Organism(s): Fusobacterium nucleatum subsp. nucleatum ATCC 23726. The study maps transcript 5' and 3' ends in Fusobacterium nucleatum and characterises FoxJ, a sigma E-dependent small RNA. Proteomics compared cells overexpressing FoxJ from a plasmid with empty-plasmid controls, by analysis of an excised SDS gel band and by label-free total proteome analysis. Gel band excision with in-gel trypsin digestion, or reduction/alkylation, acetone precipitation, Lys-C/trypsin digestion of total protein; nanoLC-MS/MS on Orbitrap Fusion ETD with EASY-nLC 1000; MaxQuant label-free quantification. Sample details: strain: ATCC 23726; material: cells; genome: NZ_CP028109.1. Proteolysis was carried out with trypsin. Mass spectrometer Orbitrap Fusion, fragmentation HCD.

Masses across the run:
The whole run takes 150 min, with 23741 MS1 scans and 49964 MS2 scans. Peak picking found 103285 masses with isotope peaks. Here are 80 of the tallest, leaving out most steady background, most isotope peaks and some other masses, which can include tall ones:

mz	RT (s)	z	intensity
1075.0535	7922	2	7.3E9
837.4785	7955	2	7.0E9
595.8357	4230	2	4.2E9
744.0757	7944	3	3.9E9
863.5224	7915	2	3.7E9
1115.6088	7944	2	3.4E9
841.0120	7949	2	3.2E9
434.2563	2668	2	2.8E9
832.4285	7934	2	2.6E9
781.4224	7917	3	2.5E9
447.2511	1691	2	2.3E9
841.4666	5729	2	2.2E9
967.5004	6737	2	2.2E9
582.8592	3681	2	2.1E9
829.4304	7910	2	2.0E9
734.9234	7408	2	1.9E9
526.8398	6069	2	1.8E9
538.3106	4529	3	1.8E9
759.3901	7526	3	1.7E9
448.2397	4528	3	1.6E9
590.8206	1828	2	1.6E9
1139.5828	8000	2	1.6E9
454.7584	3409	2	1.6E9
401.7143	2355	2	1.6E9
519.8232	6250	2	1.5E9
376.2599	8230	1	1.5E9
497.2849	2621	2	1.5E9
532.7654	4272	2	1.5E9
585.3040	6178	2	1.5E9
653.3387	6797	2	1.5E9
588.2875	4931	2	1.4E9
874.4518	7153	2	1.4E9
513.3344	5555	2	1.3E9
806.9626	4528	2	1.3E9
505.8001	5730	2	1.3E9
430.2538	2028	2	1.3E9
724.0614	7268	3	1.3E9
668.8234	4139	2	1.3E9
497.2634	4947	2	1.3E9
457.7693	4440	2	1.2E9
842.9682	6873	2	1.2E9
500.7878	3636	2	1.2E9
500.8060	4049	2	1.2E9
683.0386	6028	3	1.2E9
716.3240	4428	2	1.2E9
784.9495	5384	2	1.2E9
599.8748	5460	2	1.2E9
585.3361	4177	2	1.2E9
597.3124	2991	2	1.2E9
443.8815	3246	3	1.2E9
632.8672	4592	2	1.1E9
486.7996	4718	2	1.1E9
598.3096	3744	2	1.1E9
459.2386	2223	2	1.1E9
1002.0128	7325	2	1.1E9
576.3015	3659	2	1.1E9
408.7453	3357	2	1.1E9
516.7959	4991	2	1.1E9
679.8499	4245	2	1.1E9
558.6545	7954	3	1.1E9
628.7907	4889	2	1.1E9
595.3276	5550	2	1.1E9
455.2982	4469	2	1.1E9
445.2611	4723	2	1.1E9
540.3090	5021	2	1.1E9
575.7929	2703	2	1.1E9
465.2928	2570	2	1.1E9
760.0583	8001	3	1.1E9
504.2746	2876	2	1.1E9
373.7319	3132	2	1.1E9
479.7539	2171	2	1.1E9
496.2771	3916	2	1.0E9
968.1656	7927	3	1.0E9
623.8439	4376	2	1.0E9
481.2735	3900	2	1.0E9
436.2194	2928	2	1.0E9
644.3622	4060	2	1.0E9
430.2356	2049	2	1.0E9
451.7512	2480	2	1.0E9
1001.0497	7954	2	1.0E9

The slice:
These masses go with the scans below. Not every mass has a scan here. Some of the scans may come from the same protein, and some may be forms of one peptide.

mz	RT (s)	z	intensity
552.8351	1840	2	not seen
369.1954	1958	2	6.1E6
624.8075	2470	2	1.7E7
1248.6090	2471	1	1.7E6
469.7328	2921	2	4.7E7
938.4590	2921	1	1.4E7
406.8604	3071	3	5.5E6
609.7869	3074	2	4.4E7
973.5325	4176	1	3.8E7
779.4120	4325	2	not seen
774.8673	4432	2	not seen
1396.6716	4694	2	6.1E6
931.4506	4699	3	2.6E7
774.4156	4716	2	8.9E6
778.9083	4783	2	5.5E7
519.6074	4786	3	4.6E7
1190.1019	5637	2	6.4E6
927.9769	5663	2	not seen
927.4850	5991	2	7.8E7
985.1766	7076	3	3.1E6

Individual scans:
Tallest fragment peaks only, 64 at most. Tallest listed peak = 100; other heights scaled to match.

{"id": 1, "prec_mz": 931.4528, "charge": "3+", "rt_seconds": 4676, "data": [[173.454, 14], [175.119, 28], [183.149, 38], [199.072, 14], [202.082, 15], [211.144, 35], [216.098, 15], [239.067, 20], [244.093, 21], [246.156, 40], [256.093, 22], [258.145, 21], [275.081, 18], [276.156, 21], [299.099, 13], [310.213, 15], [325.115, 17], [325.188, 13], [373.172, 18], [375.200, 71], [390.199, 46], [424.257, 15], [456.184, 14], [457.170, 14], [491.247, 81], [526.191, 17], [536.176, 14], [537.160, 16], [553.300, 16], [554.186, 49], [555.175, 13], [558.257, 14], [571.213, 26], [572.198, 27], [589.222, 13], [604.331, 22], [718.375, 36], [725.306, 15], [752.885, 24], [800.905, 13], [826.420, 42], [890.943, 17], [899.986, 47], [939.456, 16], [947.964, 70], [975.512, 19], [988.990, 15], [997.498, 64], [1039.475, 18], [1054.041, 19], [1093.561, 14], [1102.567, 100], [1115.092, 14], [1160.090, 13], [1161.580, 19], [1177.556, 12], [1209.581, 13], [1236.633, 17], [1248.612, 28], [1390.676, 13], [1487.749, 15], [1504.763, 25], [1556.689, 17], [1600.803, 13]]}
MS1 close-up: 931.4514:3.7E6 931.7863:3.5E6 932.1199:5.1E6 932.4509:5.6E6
Candidate: EGSSNNPIVNEFGGK[Methyl]SGEGTVNITNEK
Match confidence: 85%
Source protein: Outer membrane autotransporter barrel domain protein (HMPREF0397_1639, D5REK4)
Explained peaks:
276.16 → y2
390.20 → y3
491.25 → y4
604.33 → y5
718.38 → y6
975.51 → y9
1161.58 → y11
1248.61 → y12
1504.76 → y15
752.89 → y15²⁺
826.42 → y16²⁺
890.94 → y17²⁺
947.96 → y18²⁺
997.50 → y19²⁺
1054.04 → y20²⁺
1102.57 → y21²⁺
589.22 → b6
258.15 → y2-H2O
373.17 → y3-NH3
1487.75 → y15-NH3
939.46 → y18-NH3²⁺
988.99 → y19-NH3²⁺
1093.56 → y21-H2O²⁺
256.09 → b3-H2O
457.17 → b5-H2O
571.21 → b6-H2O
572.20 → b6-NH3
183.15 → internal PI-CO
202.08 → internal SN
211.14 → internal PI
216.10 → internal TN
244.09 → internal NE
310.21 → internal PIV
325.19 → internal NPI
424.26 → internal NPIV
553.30 → internal PIVNE

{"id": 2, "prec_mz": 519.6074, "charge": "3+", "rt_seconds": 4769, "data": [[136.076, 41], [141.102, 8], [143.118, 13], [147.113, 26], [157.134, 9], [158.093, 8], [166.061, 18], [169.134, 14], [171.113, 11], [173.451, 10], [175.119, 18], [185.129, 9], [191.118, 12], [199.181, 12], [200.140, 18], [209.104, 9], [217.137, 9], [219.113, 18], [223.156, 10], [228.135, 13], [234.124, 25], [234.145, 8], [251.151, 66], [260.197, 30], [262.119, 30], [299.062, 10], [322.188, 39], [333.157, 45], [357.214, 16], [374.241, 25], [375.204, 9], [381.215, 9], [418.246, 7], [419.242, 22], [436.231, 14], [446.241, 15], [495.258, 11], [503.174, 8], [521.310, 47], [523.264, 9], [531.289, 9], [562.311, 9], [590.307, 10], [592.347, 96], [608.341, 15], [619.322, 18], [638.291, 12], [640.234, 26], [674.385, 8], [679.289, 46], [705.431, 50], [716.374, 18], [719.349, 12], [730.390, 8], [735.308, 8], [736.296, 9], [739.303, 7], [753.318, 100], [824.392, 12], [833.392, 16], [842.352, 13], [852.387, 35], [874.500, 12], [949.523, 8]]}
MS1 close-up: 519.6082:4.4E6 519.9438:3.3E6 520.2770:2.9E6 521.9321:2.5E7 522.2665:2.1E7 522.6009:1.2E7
Candidate: IHANSDDVIAFNLK
Match confidence: 99%
Source protein: Outer membrane autotransporter barrel domain protein (HMPREF0397_1639, D5REK4)
Explained peaks:
147.11 → y1
260.20 → y2
374.24 → y3
521.31 → y4
592.35 → y5
705.43 → y6
251.15 → b2
322.19 → b3
436.23 → b4
523.26 → b5
638.29 → b6
753.32 → b7
852.39 → b8
357.21 → y3-NH3
735.31 → b7-H2O
736.30 → b7-NH3
223.16 → a2
824.39 → a8
157.13 → internal IA-CO
185.13 → internal IA
191.12 → internal AF-CO
200.14 → internal NL-CO
209.10 → internal HA
219.11 → internal AF
228.14 → internal NL
234.12 → internal FN-CO
262.12 → internal FN
333.16 → internal AFN
375.20 → internal FNL
446.24 → internal IAFN

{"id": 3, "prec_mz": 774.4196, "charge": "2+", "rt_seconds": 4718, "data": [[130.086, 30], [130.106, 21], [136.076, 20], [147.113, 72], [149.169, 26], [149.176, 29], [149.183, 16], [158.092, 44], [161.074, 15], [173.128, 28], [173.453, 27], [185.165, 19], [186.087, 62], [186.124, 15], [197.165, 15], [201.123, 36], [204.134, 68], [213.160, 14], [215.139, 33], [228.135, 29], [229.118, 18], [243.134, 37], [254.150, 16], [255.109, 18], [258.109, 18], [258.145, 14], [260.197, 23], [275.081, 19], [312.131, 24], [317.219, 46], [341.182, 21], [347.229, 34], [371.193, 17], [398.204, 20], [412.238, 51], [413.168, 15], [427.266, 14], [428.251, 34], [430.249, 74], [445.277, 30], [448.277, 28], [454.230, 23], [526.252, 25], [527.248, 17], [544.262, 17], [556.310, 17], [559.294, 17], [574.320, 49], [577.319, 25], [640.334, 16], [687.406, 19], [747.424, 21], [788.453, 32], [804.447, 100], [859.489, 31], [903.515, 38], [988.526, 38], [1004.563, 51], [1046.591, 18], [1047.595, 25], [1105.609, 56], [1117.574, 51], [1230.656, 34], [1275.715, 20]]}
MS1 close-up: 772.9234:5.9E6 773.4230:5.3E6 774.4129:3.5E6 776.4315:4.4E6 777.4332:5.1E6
Candidate: NASGLTTVGGIETSIK
Match confidence: 99%
Source protein: Outer membrane autotransporter barrel domain protein (HMPREF0397_1639, D5REK4)
Explained peaks:
147.11 → y1
260.20 → y2
347.23 → y3
448.28 → y4
577.32 → y5
747.42 → y7
804.45 → y8
903.52 → y9
1004.56 → y10
1105.61 → y11
1275.72 → y13
186.09 → b2
130.09 → y1-NH3
255.11 → b3-H2O
312.13 → b4-H2O
527.25 → b6-NH3
158.09 → a2
228.14 → internal GGI
258.15 → internal SGL

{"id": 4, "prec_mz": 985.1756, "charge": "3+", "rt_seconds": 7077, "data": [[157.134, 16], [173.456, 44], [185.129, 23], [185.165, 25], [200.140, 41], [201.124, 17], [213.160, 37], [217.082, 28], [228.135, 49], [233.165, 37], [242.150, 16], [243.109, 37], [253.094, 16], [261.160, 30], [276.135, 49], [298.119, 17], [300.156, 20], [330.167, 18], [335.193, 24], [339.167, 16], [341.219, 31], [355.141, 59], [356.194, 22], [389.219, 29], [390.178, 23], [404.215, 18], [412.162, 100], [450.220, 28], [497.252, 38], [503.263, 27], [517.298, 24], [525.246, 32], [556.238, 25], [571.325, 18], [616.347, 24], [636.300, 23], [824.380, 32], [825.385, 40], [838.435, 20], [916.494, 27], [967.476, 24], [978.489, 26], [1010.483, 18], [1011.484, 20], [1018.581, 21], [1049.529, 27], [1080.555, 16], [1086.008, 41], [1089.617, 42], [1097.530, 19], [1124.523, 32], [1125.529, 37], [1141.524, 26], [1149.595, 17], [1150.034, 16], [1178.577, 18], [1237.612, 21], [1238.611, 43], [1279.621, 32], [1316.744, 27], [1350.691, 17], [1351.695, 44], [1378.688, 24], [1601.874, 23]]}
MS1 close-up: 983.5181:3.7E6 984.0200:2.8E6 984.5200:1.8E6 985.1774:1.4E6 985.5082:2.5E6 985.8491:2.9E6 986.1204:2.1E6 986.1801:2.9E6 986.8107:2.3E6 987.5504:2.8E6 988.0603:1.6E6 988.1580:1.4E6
Candidate: no confident match

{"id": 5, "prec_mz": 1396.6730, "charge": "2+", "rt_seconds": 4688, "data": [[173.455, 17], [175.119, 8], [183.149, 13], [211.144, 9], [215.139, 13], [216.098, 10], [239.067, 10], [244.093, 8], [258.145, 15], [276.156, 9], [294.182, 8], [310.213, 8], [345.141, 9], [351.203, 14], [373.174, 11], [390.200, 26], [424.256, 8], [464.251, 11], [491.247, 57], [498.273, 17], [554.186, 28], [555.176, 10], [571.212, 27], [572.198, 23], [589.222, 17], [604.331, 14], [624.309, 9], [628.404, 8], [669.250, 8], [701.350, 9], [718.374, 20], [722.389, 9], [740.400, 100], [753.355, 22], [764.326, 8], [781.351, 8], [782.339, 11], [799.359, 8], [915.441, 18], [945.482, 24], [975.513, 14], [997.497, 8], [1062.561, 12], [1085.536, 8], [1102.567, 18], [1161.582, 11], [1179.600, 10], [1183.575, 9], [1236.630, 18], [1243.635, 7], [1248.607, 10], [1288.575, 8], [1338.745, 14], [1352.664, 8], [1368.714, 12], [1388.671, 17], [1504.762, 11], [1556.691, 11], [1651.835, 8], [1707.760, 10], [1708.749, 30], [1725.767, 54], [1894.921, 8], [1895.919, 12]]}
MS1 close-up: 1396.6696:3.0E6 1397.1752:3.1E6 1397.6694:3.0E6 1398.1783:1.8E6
The same neutral mass as scan 1, at another charge and at about the same time. The peaks in common include that scan's y5, y6, y9, y11, y12, y15, y19²⁺ and y21²⁺.
Candidate: EGSSNNPIVNEFGGK[Methyl]SGEGTVNITNEK
Match confidence: 85%
Source protein: Outer membrane autotransporter barrel domain protein (HMPREF0397_1639, D5REK4)
Explained peaks:
276.16 → y2
390.20 → y3
491.25 → y4
604.33 → y5
718.37 → y6
975.51 → y9
1161.58 → y11
1248.61 → y12
1504.76 → y15
1651.84 → y16
1894.92 → y18
997.50 → y19²⁺
1102.57 → y21²⁺
589.22 → b6
799.36 → b8
1288.58 → b12
258.15 → y2-H2O
373.17 → y3-NH3
701.35 → y6-NH3
571.21 → b6-H2O
572.20 → b6-NH3
669.25 → b7-NH3
781.35 → b8-H2O
782.34 → b8-NH3
244.09 → internal GEG
310.21 → internal PIV
345.14 → internal TNE
424.26 → internal NPIV
1895.92 → y18 M+1

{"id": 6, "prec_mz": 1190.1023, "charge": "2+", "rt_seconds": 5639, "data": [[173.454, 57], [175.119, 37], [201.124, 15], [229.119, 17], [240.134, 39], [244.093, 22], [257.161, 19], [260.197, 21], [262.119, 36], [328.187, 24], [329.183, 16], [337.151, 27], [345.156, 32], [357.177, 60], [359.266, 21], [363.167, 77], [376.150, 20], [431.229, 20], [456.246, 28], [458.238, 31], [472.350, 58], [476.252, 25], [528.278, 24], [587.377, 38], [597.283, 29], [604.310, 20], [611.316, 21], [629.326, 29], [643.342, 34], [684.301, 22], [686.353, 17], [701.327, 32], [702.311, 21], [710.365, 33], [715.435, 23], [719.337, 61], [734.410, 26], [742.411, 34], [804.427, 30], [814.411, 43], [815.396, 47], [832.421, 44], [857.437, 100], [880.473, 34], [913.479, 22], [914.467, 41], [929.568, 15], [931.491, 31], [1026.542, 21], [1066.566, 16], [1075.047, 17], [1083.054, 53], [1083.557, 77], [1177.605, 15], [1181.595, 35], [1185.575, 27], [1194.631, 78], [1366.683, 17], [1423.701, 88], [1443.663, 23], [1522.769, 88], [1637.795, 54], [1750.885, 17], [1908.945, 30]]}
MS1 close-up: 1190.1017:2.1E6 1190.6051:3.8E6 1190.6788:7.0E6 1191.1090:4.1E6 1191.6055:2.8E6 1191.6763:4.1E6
Candidate: none found

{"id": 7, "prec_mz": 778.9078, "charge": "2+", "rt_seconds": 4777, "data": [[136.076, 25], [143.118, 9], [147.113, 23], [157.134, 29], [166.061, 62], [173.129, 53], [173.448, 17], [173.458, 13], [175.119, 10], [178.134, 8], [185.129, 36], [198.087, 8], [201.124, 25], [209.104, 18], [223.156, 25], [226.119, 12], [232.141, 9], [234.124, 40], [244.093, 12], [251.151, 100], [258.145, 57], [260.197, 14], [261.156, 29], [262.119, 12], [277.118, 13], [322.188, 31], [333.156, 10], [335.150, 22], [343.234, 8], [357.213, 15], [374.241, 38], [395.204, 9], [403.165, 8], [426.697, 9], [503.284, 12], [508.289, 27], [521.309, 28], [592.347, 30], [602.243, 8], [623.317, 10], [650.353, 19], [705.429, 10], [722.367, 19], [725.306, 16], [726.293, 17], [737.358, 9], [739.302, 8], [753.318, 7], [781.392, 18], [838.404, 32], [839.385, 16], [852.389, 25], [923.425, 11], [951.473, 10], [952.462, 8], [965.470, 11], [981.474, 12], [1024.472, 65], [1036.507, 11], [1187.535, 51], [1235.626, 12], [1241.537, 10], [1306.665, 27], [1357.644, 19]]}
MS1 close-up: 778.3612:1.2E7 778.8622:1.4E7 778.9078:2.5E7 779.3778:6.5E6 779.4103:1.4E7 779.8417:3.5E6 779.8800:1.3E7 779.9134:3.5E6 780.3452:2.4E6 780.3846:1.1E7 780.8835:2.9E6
The same neutral mass as scan 2, in a different charge state and at about the same time. Shared peaks include that scan's b7, b8, y1, y2, y3, y4, y5 and y6.
Candidate: IHANSDDVIAFNLK
Match confidence: 99%
Source protein: Outer membrane autotransporter barrel domain protein (HMPREF0397_1639, D5REK4)
Explained peaks:
147.11 → y1
260.20 → y2
374.24 → y3
521.31 → y4
592.35 → y5
705.43 → y6
1235.63 → y11
1306.67 → y12
722.37 → y13²⁺
251.15 → b2
322.19 → b3
753.32 → b7
852.39 → b8
426.70 → b8²⁺
965.47 → b9
1036.51 → b10
357.21 → y3-NH3
223.16 → a2
333.16 → internal AFN
Probable second peptide in the scan: SIGLYGETNDLYGR (2+), giving y1 175.12, b2 201.12, y2 232.14, b3 258.15, y3 395.20, y4 508.29, y5 623.32, y6 737.36, y7 838.40, y9 1024.47, y10 1187.54, y12 1357.64

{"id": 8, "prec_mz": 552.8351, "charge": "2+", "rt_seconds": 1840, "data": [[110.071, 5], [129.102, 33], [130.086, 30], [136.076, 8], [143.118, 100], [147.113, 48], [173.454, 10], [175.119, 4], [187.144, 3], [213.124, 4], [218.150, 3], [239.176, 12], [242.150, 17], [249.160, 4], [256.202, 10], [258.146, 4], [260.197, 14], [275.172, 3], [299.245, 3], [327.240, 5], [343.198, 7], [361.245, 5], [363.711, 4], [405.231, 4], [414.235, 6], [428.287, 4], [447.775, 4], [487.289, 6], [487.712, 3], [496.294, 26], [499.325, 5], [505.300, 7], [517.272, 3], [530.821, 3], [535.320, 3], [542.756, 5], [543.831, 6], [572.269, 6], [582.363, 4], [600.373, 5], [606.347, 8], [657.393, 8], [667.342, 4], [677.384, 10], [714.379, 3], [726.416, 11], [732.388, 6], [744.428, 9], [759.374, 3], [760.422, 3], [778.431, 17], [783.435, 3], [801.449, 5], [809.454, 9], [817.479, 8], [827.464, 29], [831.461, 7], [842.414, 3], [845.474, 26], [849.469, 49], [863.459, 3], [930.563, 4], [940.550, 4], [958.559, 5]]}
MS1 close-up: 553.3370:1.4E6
Candidate: LK[Methyl]ATATGSTIK
Match confidence: 90%
Source protein: Outer membrane autotransporter barrel domain protein (HMPREF0397_1639, D5REK4)
Explained peaks:
147.11 → y1
260.20 → y2
361.25 → y3
505.30 → y5
606.35 → y6
677.38 → y7
778.43 → y8
849.47 → y9
496.29 → y10²⁺
256.20 → b2
327.24 → b3
428.29 → b4
499.33 → b5
600.37 → b6
657.39 → b7
744.43 → b8
845.47 → b9
958.56 → b10
129.10 → y1-H2O
130.09 → y1-NH3
487.29 → y5-H2O
760.42 → y8-H2O
831.46 → y9-H2O
239.18 → b2-NH3
582.36 → b6-H2O
726.42 → b8-H2O
363.71 → b8-H2O²⁺
827.46 → b9-H2O
414.24 → b9-H2O²⁺
940.55 → b10-H2O
299.25 → a3
817.48 → a9
930.56 → a10
543.83 → p-H2O²⁺

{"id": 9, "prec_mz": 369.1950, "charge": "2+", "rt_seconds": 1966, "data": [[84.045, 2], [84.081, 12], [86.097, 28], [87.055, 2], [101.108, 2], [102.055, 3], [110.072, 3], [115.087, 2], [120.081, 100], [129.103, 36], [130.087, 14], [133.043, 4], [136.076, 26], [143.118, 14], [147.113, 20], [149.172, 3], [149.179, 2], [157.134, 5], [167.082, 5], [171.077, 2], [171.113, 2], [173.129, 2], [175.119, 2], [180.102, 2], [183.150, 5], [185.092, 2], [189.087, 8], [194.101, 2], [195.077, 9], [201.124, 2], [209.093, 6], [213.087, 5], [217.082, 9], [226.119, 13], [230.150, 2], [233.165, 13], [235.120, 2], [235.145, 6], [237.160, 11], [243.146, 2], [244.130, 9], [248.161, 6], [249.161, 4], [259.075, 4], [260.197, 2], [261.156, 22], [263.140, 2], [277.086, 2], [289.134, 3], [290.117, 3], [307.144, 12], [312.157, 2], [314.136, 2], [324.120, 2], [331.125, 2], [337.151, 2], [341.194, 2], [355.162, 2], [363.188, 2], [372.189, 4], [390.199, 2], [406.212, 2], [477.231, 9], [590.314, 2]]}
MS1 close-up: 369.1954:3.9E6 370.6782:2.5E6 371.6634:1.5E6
Candidate: unidentified

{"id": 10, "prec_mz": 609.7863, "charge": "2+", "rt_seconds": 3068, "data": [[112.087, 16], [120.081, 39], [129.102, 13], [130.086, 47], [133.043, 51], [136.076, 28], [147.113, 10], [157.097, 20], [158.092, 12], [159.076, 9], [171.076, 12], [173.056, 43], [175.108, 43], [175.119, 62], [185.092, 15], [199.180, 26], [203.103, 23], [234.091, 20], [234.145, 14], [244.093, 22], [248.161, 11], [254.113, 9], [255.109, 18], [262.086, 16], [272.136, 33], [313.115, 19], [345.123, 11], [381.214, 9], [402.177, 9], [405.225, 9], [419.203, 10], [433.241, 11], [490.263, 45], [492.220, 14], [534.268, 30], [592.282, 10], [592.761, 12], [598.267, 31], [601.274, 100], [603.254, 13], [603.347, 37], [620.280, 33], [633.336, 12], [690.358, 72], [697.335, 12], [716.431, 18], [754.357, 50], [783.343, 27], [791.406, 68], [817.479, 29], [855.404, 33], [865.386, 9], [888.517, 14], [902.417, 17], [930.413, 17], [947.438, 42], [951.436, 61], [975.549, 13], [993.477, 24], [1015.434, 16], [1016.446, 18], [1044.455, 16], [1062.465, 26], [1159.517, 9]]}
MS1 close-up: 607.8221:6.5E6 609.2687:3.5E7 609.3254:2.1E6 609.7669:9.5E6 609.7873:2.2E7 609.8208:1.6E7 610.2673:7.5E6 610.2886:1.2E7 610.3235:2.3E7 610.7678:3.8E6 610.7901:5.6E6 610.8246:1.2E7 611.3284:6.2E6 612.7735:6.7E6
Candidate: RDGYQYFNR
Match confidence: 99%
Source protein: Outer membrane autotransporter barrel domain protein (HMPREF0397_1639, D5REK4)
Explained peaks:
175.12 → y1
947.44 → y7
1062.47 → y8
272.14 → b2
492.22 → b4
620.28 → b5
783.34 → b6
930.41 → b7
1044.46 → b8
158.09 → y1-NH3
419.20 → y3-NH3
255.11 → b2-NH3
603.25 → b5-NH3
592.28 → a5
902.42 → a7
601.27 → p-NH3²⁺
112.09 → imm. R-NH3
120.08 → imm. F
136.08 → imm. Y

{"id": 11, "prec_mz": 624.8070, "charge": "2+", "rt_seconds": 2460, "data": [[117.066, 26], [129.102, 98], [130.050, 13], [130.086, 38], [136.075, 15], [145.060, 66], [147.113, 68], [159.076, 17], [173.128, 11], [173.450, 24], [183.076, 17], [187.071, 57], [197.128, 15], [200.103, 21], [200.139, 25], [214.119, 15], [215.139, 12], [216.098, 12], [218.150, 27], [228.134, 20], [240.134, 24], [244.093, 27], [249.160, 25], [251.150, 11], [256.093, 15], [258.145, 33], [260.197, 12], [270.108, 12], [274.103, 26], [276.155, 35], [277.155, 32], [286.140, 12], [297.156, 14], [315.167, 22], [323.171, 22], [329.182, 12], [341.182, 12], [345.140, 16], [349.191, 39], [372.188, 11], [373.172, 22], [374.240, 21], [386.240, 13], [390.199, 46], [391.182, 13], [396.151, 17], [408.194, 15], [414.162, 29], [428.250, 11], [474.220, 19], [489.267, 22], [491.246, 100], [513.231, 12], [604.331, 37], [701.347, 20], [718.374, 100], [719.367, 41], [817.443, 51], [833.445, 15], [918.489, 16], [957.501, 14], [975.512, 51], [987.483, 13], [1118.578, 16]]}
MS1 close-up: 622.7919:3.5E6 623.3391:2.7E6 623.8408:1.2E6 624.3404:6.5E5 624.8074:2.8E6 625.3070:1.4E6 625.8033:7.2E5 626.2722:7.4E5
Relative to scan 5, this peptide measures about 1543.73 Da lighter. The peaks in common include scan 5's y2, y3, y4, y5, y6 and y9.
Candidate: SGEGTVNITNEK
Match confidence: 99%
Source protein: Outer membrane autotransporter barrel domain protein (HMPREF0397_1639, D5REK4)
Explained peaks:
147.11 → y1
276.16 → y2
390.20 → y3
491.25 → y4
604.33 → y5
718.37 → y6
817.44 → y7
918.49 → y8
975.51 → y9
145.06 → b2
274.10 → b3
129.10 → y1-H2O
130.09 → y1-NH3
258.15 → y2-H2O
372.19 → y3-H2O
373.17 → y3-NH3
474.22 → y4-NH3
701.35 → y6-NH3
957.50 → y9-H2O
256.09 → b3-H2O
414.16 → b5-H2O
513.23 → b6-H2O
117.07 → a2
159.08 → internal GT
187.07 → internal GE
197.13 → internal IT-H2O
200.14 → internal NI-CO
214.12 → internal VN
215.14 → internal IT
216.10 → internal TN
228.13 → internal NI
244.09 → internal NE
297.16 → internal TVN-H2O
315.17 → internal TVN
329.18 → internal NIT
345.14 → internal TNE
428.25 → internal TVNI

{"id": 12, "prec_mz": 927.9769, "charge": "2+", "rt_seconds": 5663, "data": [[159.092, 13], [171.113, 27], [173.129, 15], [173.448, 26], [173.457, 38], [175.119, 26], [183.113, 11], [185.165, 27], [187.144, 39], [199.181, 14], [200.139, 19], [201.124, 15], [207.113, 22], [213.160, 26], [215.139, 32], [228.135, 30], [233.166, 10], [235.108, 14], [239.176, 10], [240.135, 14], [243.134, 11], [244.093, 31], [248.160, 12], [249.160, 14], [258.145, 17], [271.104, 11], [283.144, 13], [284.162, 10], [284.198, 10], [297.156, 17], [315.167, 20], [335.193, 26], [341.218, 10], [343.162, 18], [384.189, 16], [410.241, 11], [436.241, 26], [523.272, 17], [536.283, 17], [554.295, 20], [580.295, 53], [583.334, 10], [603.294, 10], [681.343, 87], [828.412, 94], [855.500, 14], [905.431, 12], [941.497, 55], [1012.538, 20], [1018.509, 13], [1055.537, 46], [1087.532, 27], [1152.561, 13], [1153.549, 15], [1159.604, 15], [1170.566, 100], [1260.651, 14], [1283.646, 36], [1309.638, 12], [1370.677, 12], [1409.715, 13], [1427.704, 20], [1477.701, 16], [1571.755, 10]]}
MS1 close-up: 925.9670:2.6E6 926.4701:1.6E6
Candidate: LGLGSGSLN[Deamidated]NLFTGSTSTK
Match confidence: 95%
Source protein: Outer membrane autotransporter barrel domain protein (HMPREF0397_1639, D5REK4)
Explained peaks:
248.16 → y2
335.19 → y3
436.24 → y4
523.27 → y5
580.30 → y6
681.34 → y7
828.41 → y8
941.50 → y9
1055.54 → y10
1170.57 → y11
1283.65 → y12
1370.68 → y13
1427.70 → y14
1571.76 → y16
171.11 → b2
284.20 → b3
341.22 → b4
1152.56 → y11-H2O
1153.55 → y11-NH3
410.24 → b5-H2O
554.30 → b7-H2O
173.13 → internal SL-CO
183.11 → internal SL-H2O
200.14 → internal NL-CO
201.12 → internal SL
228.14 → internal NL
240.14 → internal LGS-H2O
258.15 → internal LGS
315.17 → internal GLGS
343.16 → internal LN[Deamidated]N

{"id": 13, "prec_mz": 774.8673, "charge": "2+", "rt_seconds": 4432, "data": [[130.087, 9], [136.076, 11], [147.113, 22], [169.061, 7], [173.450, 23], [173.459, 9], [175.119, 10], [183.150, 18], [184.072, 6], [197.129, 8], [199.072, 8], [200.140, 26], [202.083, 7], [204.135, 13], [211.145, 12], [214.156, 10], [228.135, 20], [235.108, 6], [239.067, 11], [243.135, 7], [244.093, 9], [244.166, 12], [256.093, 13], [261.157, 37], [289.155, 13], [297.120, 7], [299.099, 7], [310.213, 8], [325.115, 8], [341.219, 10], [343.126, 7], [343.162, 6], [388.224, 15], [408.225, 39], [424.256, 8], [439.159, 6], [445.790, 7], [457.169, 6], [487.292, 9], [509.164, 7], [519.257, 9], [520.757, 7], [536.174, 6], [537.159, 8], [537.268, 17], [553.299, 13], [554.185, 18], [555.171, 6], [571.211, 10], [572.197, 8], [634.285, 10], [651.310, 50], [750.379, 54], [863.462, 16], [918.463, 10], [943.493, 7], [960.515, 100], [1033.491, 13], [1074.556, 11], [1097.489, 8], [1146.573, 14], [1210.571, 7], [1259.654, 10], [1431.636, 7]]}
Against scan 5, this peptide measures about 1243.61 Da lighter. Shifted by that mass: that scan's y15 to 261.16 (y3 here), y16 to 408.23 (y4 here), y18 to 651.31 (y6 here).
Candidate: EGSSNNPIVNEFGGK
Match confidence: 99%
Source protein: Outer membrane autotransporter barrel domain protein (HMPREF0397_1639, D5REK4)
Explained peaks:
147.11 → y1
204.14 → y2
261.16 → y3
408.23 → y4
537.27 → y5
651.31 → y6
750.38 → y7
863.46 → y8
960.52 → y9
1074.56 → y10
130.09 → y1-NH3
519.26 → y5-H2O
634.29 → y6-NH3
943.49 → y9-NH3
169.06 → b2-H2O
256.09 → b3-H2O
343.13 → b4-H2O
457.17 → b5-H2O
571.21 → b6-H2O
572.20 → b6-NH3
183.15 → internal PI-CO
184.07 → internal SN-H2O
202.08 → internal SN
211.15 → internal PI
244.09 → internal NE
310.21 → internal PIV
343.16 → internal VNE
424.26 → internal NPIV
553.30 → internal PIVNE

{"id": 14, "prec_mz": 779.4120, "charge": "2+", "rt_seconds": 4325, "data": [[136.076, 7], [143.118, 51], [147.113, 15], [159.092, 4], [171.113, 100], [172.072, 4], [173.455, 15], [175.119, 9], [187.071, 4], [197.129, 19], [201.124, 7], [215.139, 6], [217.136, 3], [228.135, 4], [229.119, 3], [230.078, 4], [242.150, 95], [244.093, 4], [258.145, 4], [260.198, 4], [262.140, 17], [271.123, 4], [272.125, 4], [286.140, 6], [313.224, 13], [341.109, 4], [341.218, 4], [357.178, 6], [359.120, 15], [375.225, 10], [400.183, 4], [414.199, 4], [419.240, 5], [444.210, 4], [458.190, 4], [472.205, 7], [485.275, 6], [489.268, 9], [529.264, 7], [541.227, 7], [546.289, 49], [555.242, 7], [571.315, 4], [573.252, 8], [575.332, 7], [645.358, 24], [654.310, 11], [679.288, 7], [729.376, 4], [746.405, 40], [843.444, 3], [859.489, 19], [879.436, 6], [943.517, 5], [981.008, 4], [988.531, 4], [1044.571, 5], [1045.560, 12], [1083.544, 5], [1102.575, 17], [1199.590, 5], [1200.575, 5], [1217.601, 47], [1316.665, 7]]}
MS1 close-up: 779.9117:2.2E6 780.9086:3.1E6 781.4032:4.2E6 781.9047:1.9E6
Candidate: VAAVDGGEITVGNLDK
Match confidence: 99%
Source protein: Outer membrane autotransporter barrel domain protein (HMPREF0397_1639, D5REK4)
Explained peaks:
147.11 → y1
262.14 → y2
375.23 → y3
489.27 → y4
546.29 → y5
645.36 → y6
746.41 → y7
859.49 → y8
988.53 → y9
1045.56 → y10
1102.58 → y11
1217.60 → y12
1316.67 → y13
171.11 → b2
242.15 → b3
341.22 → b4
529.26 → y5-NH3
729.38 → y7-NH3
1199.59 → y12-H2O
1200.58 → y12-NH3
143.12 → a2
313.22 → a4
172.07 → internal GN
187.07 → internal GE
197.13 → internal IT-H2O
201.12 → internal TV
215.14 → internal IT
228.14 → internal NL
229.12 → internal LD
230.08 → internal DGG
244.09 → internal GGE
258.15 → internal TVG
272.13 → internal VDG
286.14 → internal AVD
357.18 → internal AAVD
359.12 → internal DGGE
400.18 → internal GNLD

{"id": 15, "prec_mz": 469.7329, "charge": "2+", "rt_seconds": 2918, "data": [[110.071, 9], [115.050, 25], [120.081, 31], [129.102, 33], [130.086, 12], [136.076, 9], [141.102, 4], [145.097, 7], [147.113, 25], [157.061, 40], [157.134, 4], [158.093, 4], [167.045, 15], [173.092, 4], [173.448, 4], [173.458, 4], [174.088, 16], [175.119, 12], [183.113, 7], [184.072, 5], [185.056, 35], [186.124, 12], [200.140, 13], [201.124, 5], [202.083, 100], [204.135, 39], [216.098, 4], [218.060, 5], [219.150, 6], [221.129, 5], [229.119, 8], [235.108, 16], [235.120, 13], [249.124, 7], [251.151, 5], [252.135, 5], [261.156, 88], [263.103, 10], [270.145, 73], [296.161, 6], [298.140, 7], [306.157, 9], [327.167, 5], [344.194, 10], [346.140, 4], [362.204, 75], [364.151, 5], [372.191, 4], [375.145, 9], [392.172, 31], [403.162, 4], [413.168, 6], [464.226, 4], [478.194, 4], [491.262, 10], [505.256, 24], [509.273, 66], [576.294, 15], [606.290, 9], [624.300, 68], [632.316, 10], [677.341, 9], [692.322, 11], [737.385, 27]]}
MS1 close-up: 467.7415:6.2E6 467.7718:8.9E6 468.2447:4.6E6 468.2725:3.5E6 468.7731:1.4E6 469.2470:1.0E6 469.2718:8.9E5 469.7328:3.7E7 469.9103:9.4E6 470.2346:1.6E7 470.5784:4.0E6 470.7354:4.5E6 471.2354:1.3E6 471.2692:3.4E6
Candidate: SNIDFTGGK
Match confidence: 99%
Source protein: Outer membrane autotransporter barrel domain protein (HMPREF0397_1639, D5REK4)
Explained peaks:
147.11 → y1
204.14 → y2
261.16 → y3
362.20 → y4
509.27 → y5
624.30 → y6
737.39 → y7
202.08 → b2
129.10 → y1-H2O
130.09 → y1-NH3
186.12 → y2-H2O
344.19 → y4-H2O
173.09 → y4-NH3²⁺
491.26 → y5-H2O
606.29 → y6-H2O
184.07 → b2-H2O
185.06 → b2-NH3
298.14 → b3-NH3
413.17 → b4-NH3
174.09 → a2
115.05 → internal GG
201.12 → internal ID-CO
216.10 → internal TGG
221.13 → internal FT-CO
229.12 → internal ID
235.11 → internal DF-CO
249.12 → internal FT
263.10 → internal DF
346.14 → internal DFT-H2O
364.15 → internal DFT
120.08 → imm. F

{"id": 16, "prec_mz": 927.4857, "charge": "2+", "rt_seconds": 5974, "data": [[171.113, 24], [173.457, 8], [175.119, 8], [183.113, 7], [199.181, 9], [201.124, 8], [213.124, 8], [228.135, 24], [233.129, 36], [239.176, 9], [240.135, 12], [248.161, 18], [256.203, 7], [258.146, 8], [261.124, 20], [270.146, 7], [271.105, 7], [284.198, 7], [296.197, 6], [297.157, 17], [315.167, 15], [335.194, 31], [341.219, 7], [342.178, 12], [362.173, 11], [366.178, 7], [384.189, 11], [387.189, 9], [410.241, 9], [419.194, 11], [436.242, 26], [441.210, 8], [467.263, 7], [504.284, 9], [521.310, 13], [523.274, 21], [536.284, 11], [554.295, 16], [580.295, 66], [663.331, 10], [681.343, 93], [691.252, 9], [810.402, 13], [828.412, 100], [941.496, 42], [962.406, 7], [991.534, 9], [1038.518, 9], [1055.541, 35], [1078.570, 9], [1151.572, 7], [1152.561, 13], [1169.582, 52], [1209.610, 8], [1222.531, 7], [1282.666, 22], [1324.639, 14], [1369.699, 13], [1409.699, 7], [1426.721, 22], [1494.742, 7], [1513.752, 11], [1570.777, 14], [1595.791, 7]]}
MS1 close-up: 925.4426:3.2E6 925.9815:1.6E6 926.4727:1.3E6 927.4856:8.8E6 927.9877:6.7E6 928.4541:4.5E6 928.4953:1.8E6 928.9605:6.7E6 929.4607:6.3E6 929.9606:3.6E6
Against scan 12, the neutral mass is about 0.98 Da lighter. Shared peaks include scan 12's y3, y4, y5, y6, y7, y8, y9 and y10. Shifted by that mass: that scan's y11 to 1169.58, y12 to 1282.67, y13 to 1369.70, y14 to 1426.72, y16 to 1570.78.
Candidate: LGLGSGSLNNLFTGSTSTK
Match confidence: 99%
Source protein: Outer membrane autotransporter barrel domain protein (HMPREF0397_1639, D5REK4)
Explained peaks:
248.16 → y2
335.19 → y3
436.24 → y4
523.27 → y5
580.30 → y6
681.34 → y7
828.41 → y8
941.50 → y9
1055.54 → y10
1169.58 → y11
1282.67 → y12
1369.70 → y13
1426.72 → y14
1513.75 → y15
1570.78 → y16
171.11 → b2
284.20 → b3
341.22 → b4
663.33 → y7-H2O
810.40 → y8-H2O
1038.52 → y10-NH3
1151.57 → y11-H2O
1152.56 → y11-NH3
1409.70 → y14-NH3
410.24 → b5-H2O
467.26 → b6-H2O
554.30 → b7-H2O
256.20 → a3
183.11 → internal SL-H2O
201.12 → internal SL
228.14 → internal LN
240.14 → internal LGS-H2O
258.15 → internal LGS
297.16 → internal SLN-H2O
315.17 → internal SLN
342.18 → internal LNN

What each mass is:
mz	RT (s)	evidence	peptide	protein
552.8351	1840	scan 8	LK[Methyl]ATATGSTIK	Outer membrane autotransporter barrel domain protein (D5REK4)
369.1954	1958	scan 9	no label	-
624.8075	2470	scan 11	SGEGTVNITNEK	Outer membrane autotransporter barrel domain protein (D5REK4)
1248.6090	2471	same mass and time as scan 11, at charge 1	SGEGTVNITNEK	Outer membrane autotransporter barrel domain protein (D5REK4)
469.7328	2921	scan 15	SNIDFTGGK	Outer membrane autotransporter barrel domain protein (D5REK4)
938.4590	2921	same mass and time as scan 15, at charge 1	SNIDFTGGK	Outer membrane autotransporter barrel domain protein (D5REK4)
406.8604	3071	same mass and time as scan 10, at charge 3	RDGYQYFNR	Outer membrane autotransporter barrel domain protein (D5REK4)
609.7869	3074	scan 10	RDGYQYFNR	Outer membrane autotransporter barrel domain protein (D5REK4)
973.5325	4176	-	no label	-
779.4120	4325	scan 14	VAAVDGGEITVGNLDK	Outer membrane autotransporter barrel domain protein (D5REK4)
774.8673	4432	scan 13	EGSSNNPIVNEFGGK	Outer membrane autotransporter barrel domain protein (D5REK4)
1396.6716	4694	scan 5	EGSSNNPIVNEFGGK[Methyl]SGEGTVNITNEK	Outer membrane autotransporter barrel domain protein (D5REK4)
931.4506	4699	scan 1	EGSSNNPIVNEFGGK[Methyl]SGEGTVNITNEK	Outer membrane autotransporter barrel domain protein (D5REK4)
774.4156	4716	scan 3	NASGLTTVGGIETSIK	Outer membrane autotransporter barrel domain protein (D5REK4)
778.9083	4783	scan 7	IHANSDDVIAFNLK	Outer membrane autotransporter barrel domain protein (D5REK4)
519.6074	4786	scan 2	IHANSDDVIAFNLK	Outer membrane autotransporter barrel domain protein (D5REK4)
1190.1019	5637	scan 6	no label	-
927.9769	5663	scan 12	LGLGSGSLN[Deamidated]NLFTGSTSTK	Outer membrane autotransporter barrel domain protein (D5REK4)
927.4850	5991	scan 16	LGLGSGSLNNLFTGSTSTK	Outer membrane autotransporter barrel domain protein (D5REK4)
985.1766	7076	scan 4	no label	-

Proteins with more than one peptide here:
- Scans 1, 2, 3, 5, 7, 8, 10, 11, 12, 13, 14, 15 and 16: 10 peptides of Outer membrane autotransporter barrel domain protein (HMPREF0397_1639, D5REK4). These scans cover residues 825-833, 886-915, 922-940, 943-958, 970-978, 984-994 and 1112-1138 of its 3461 residues.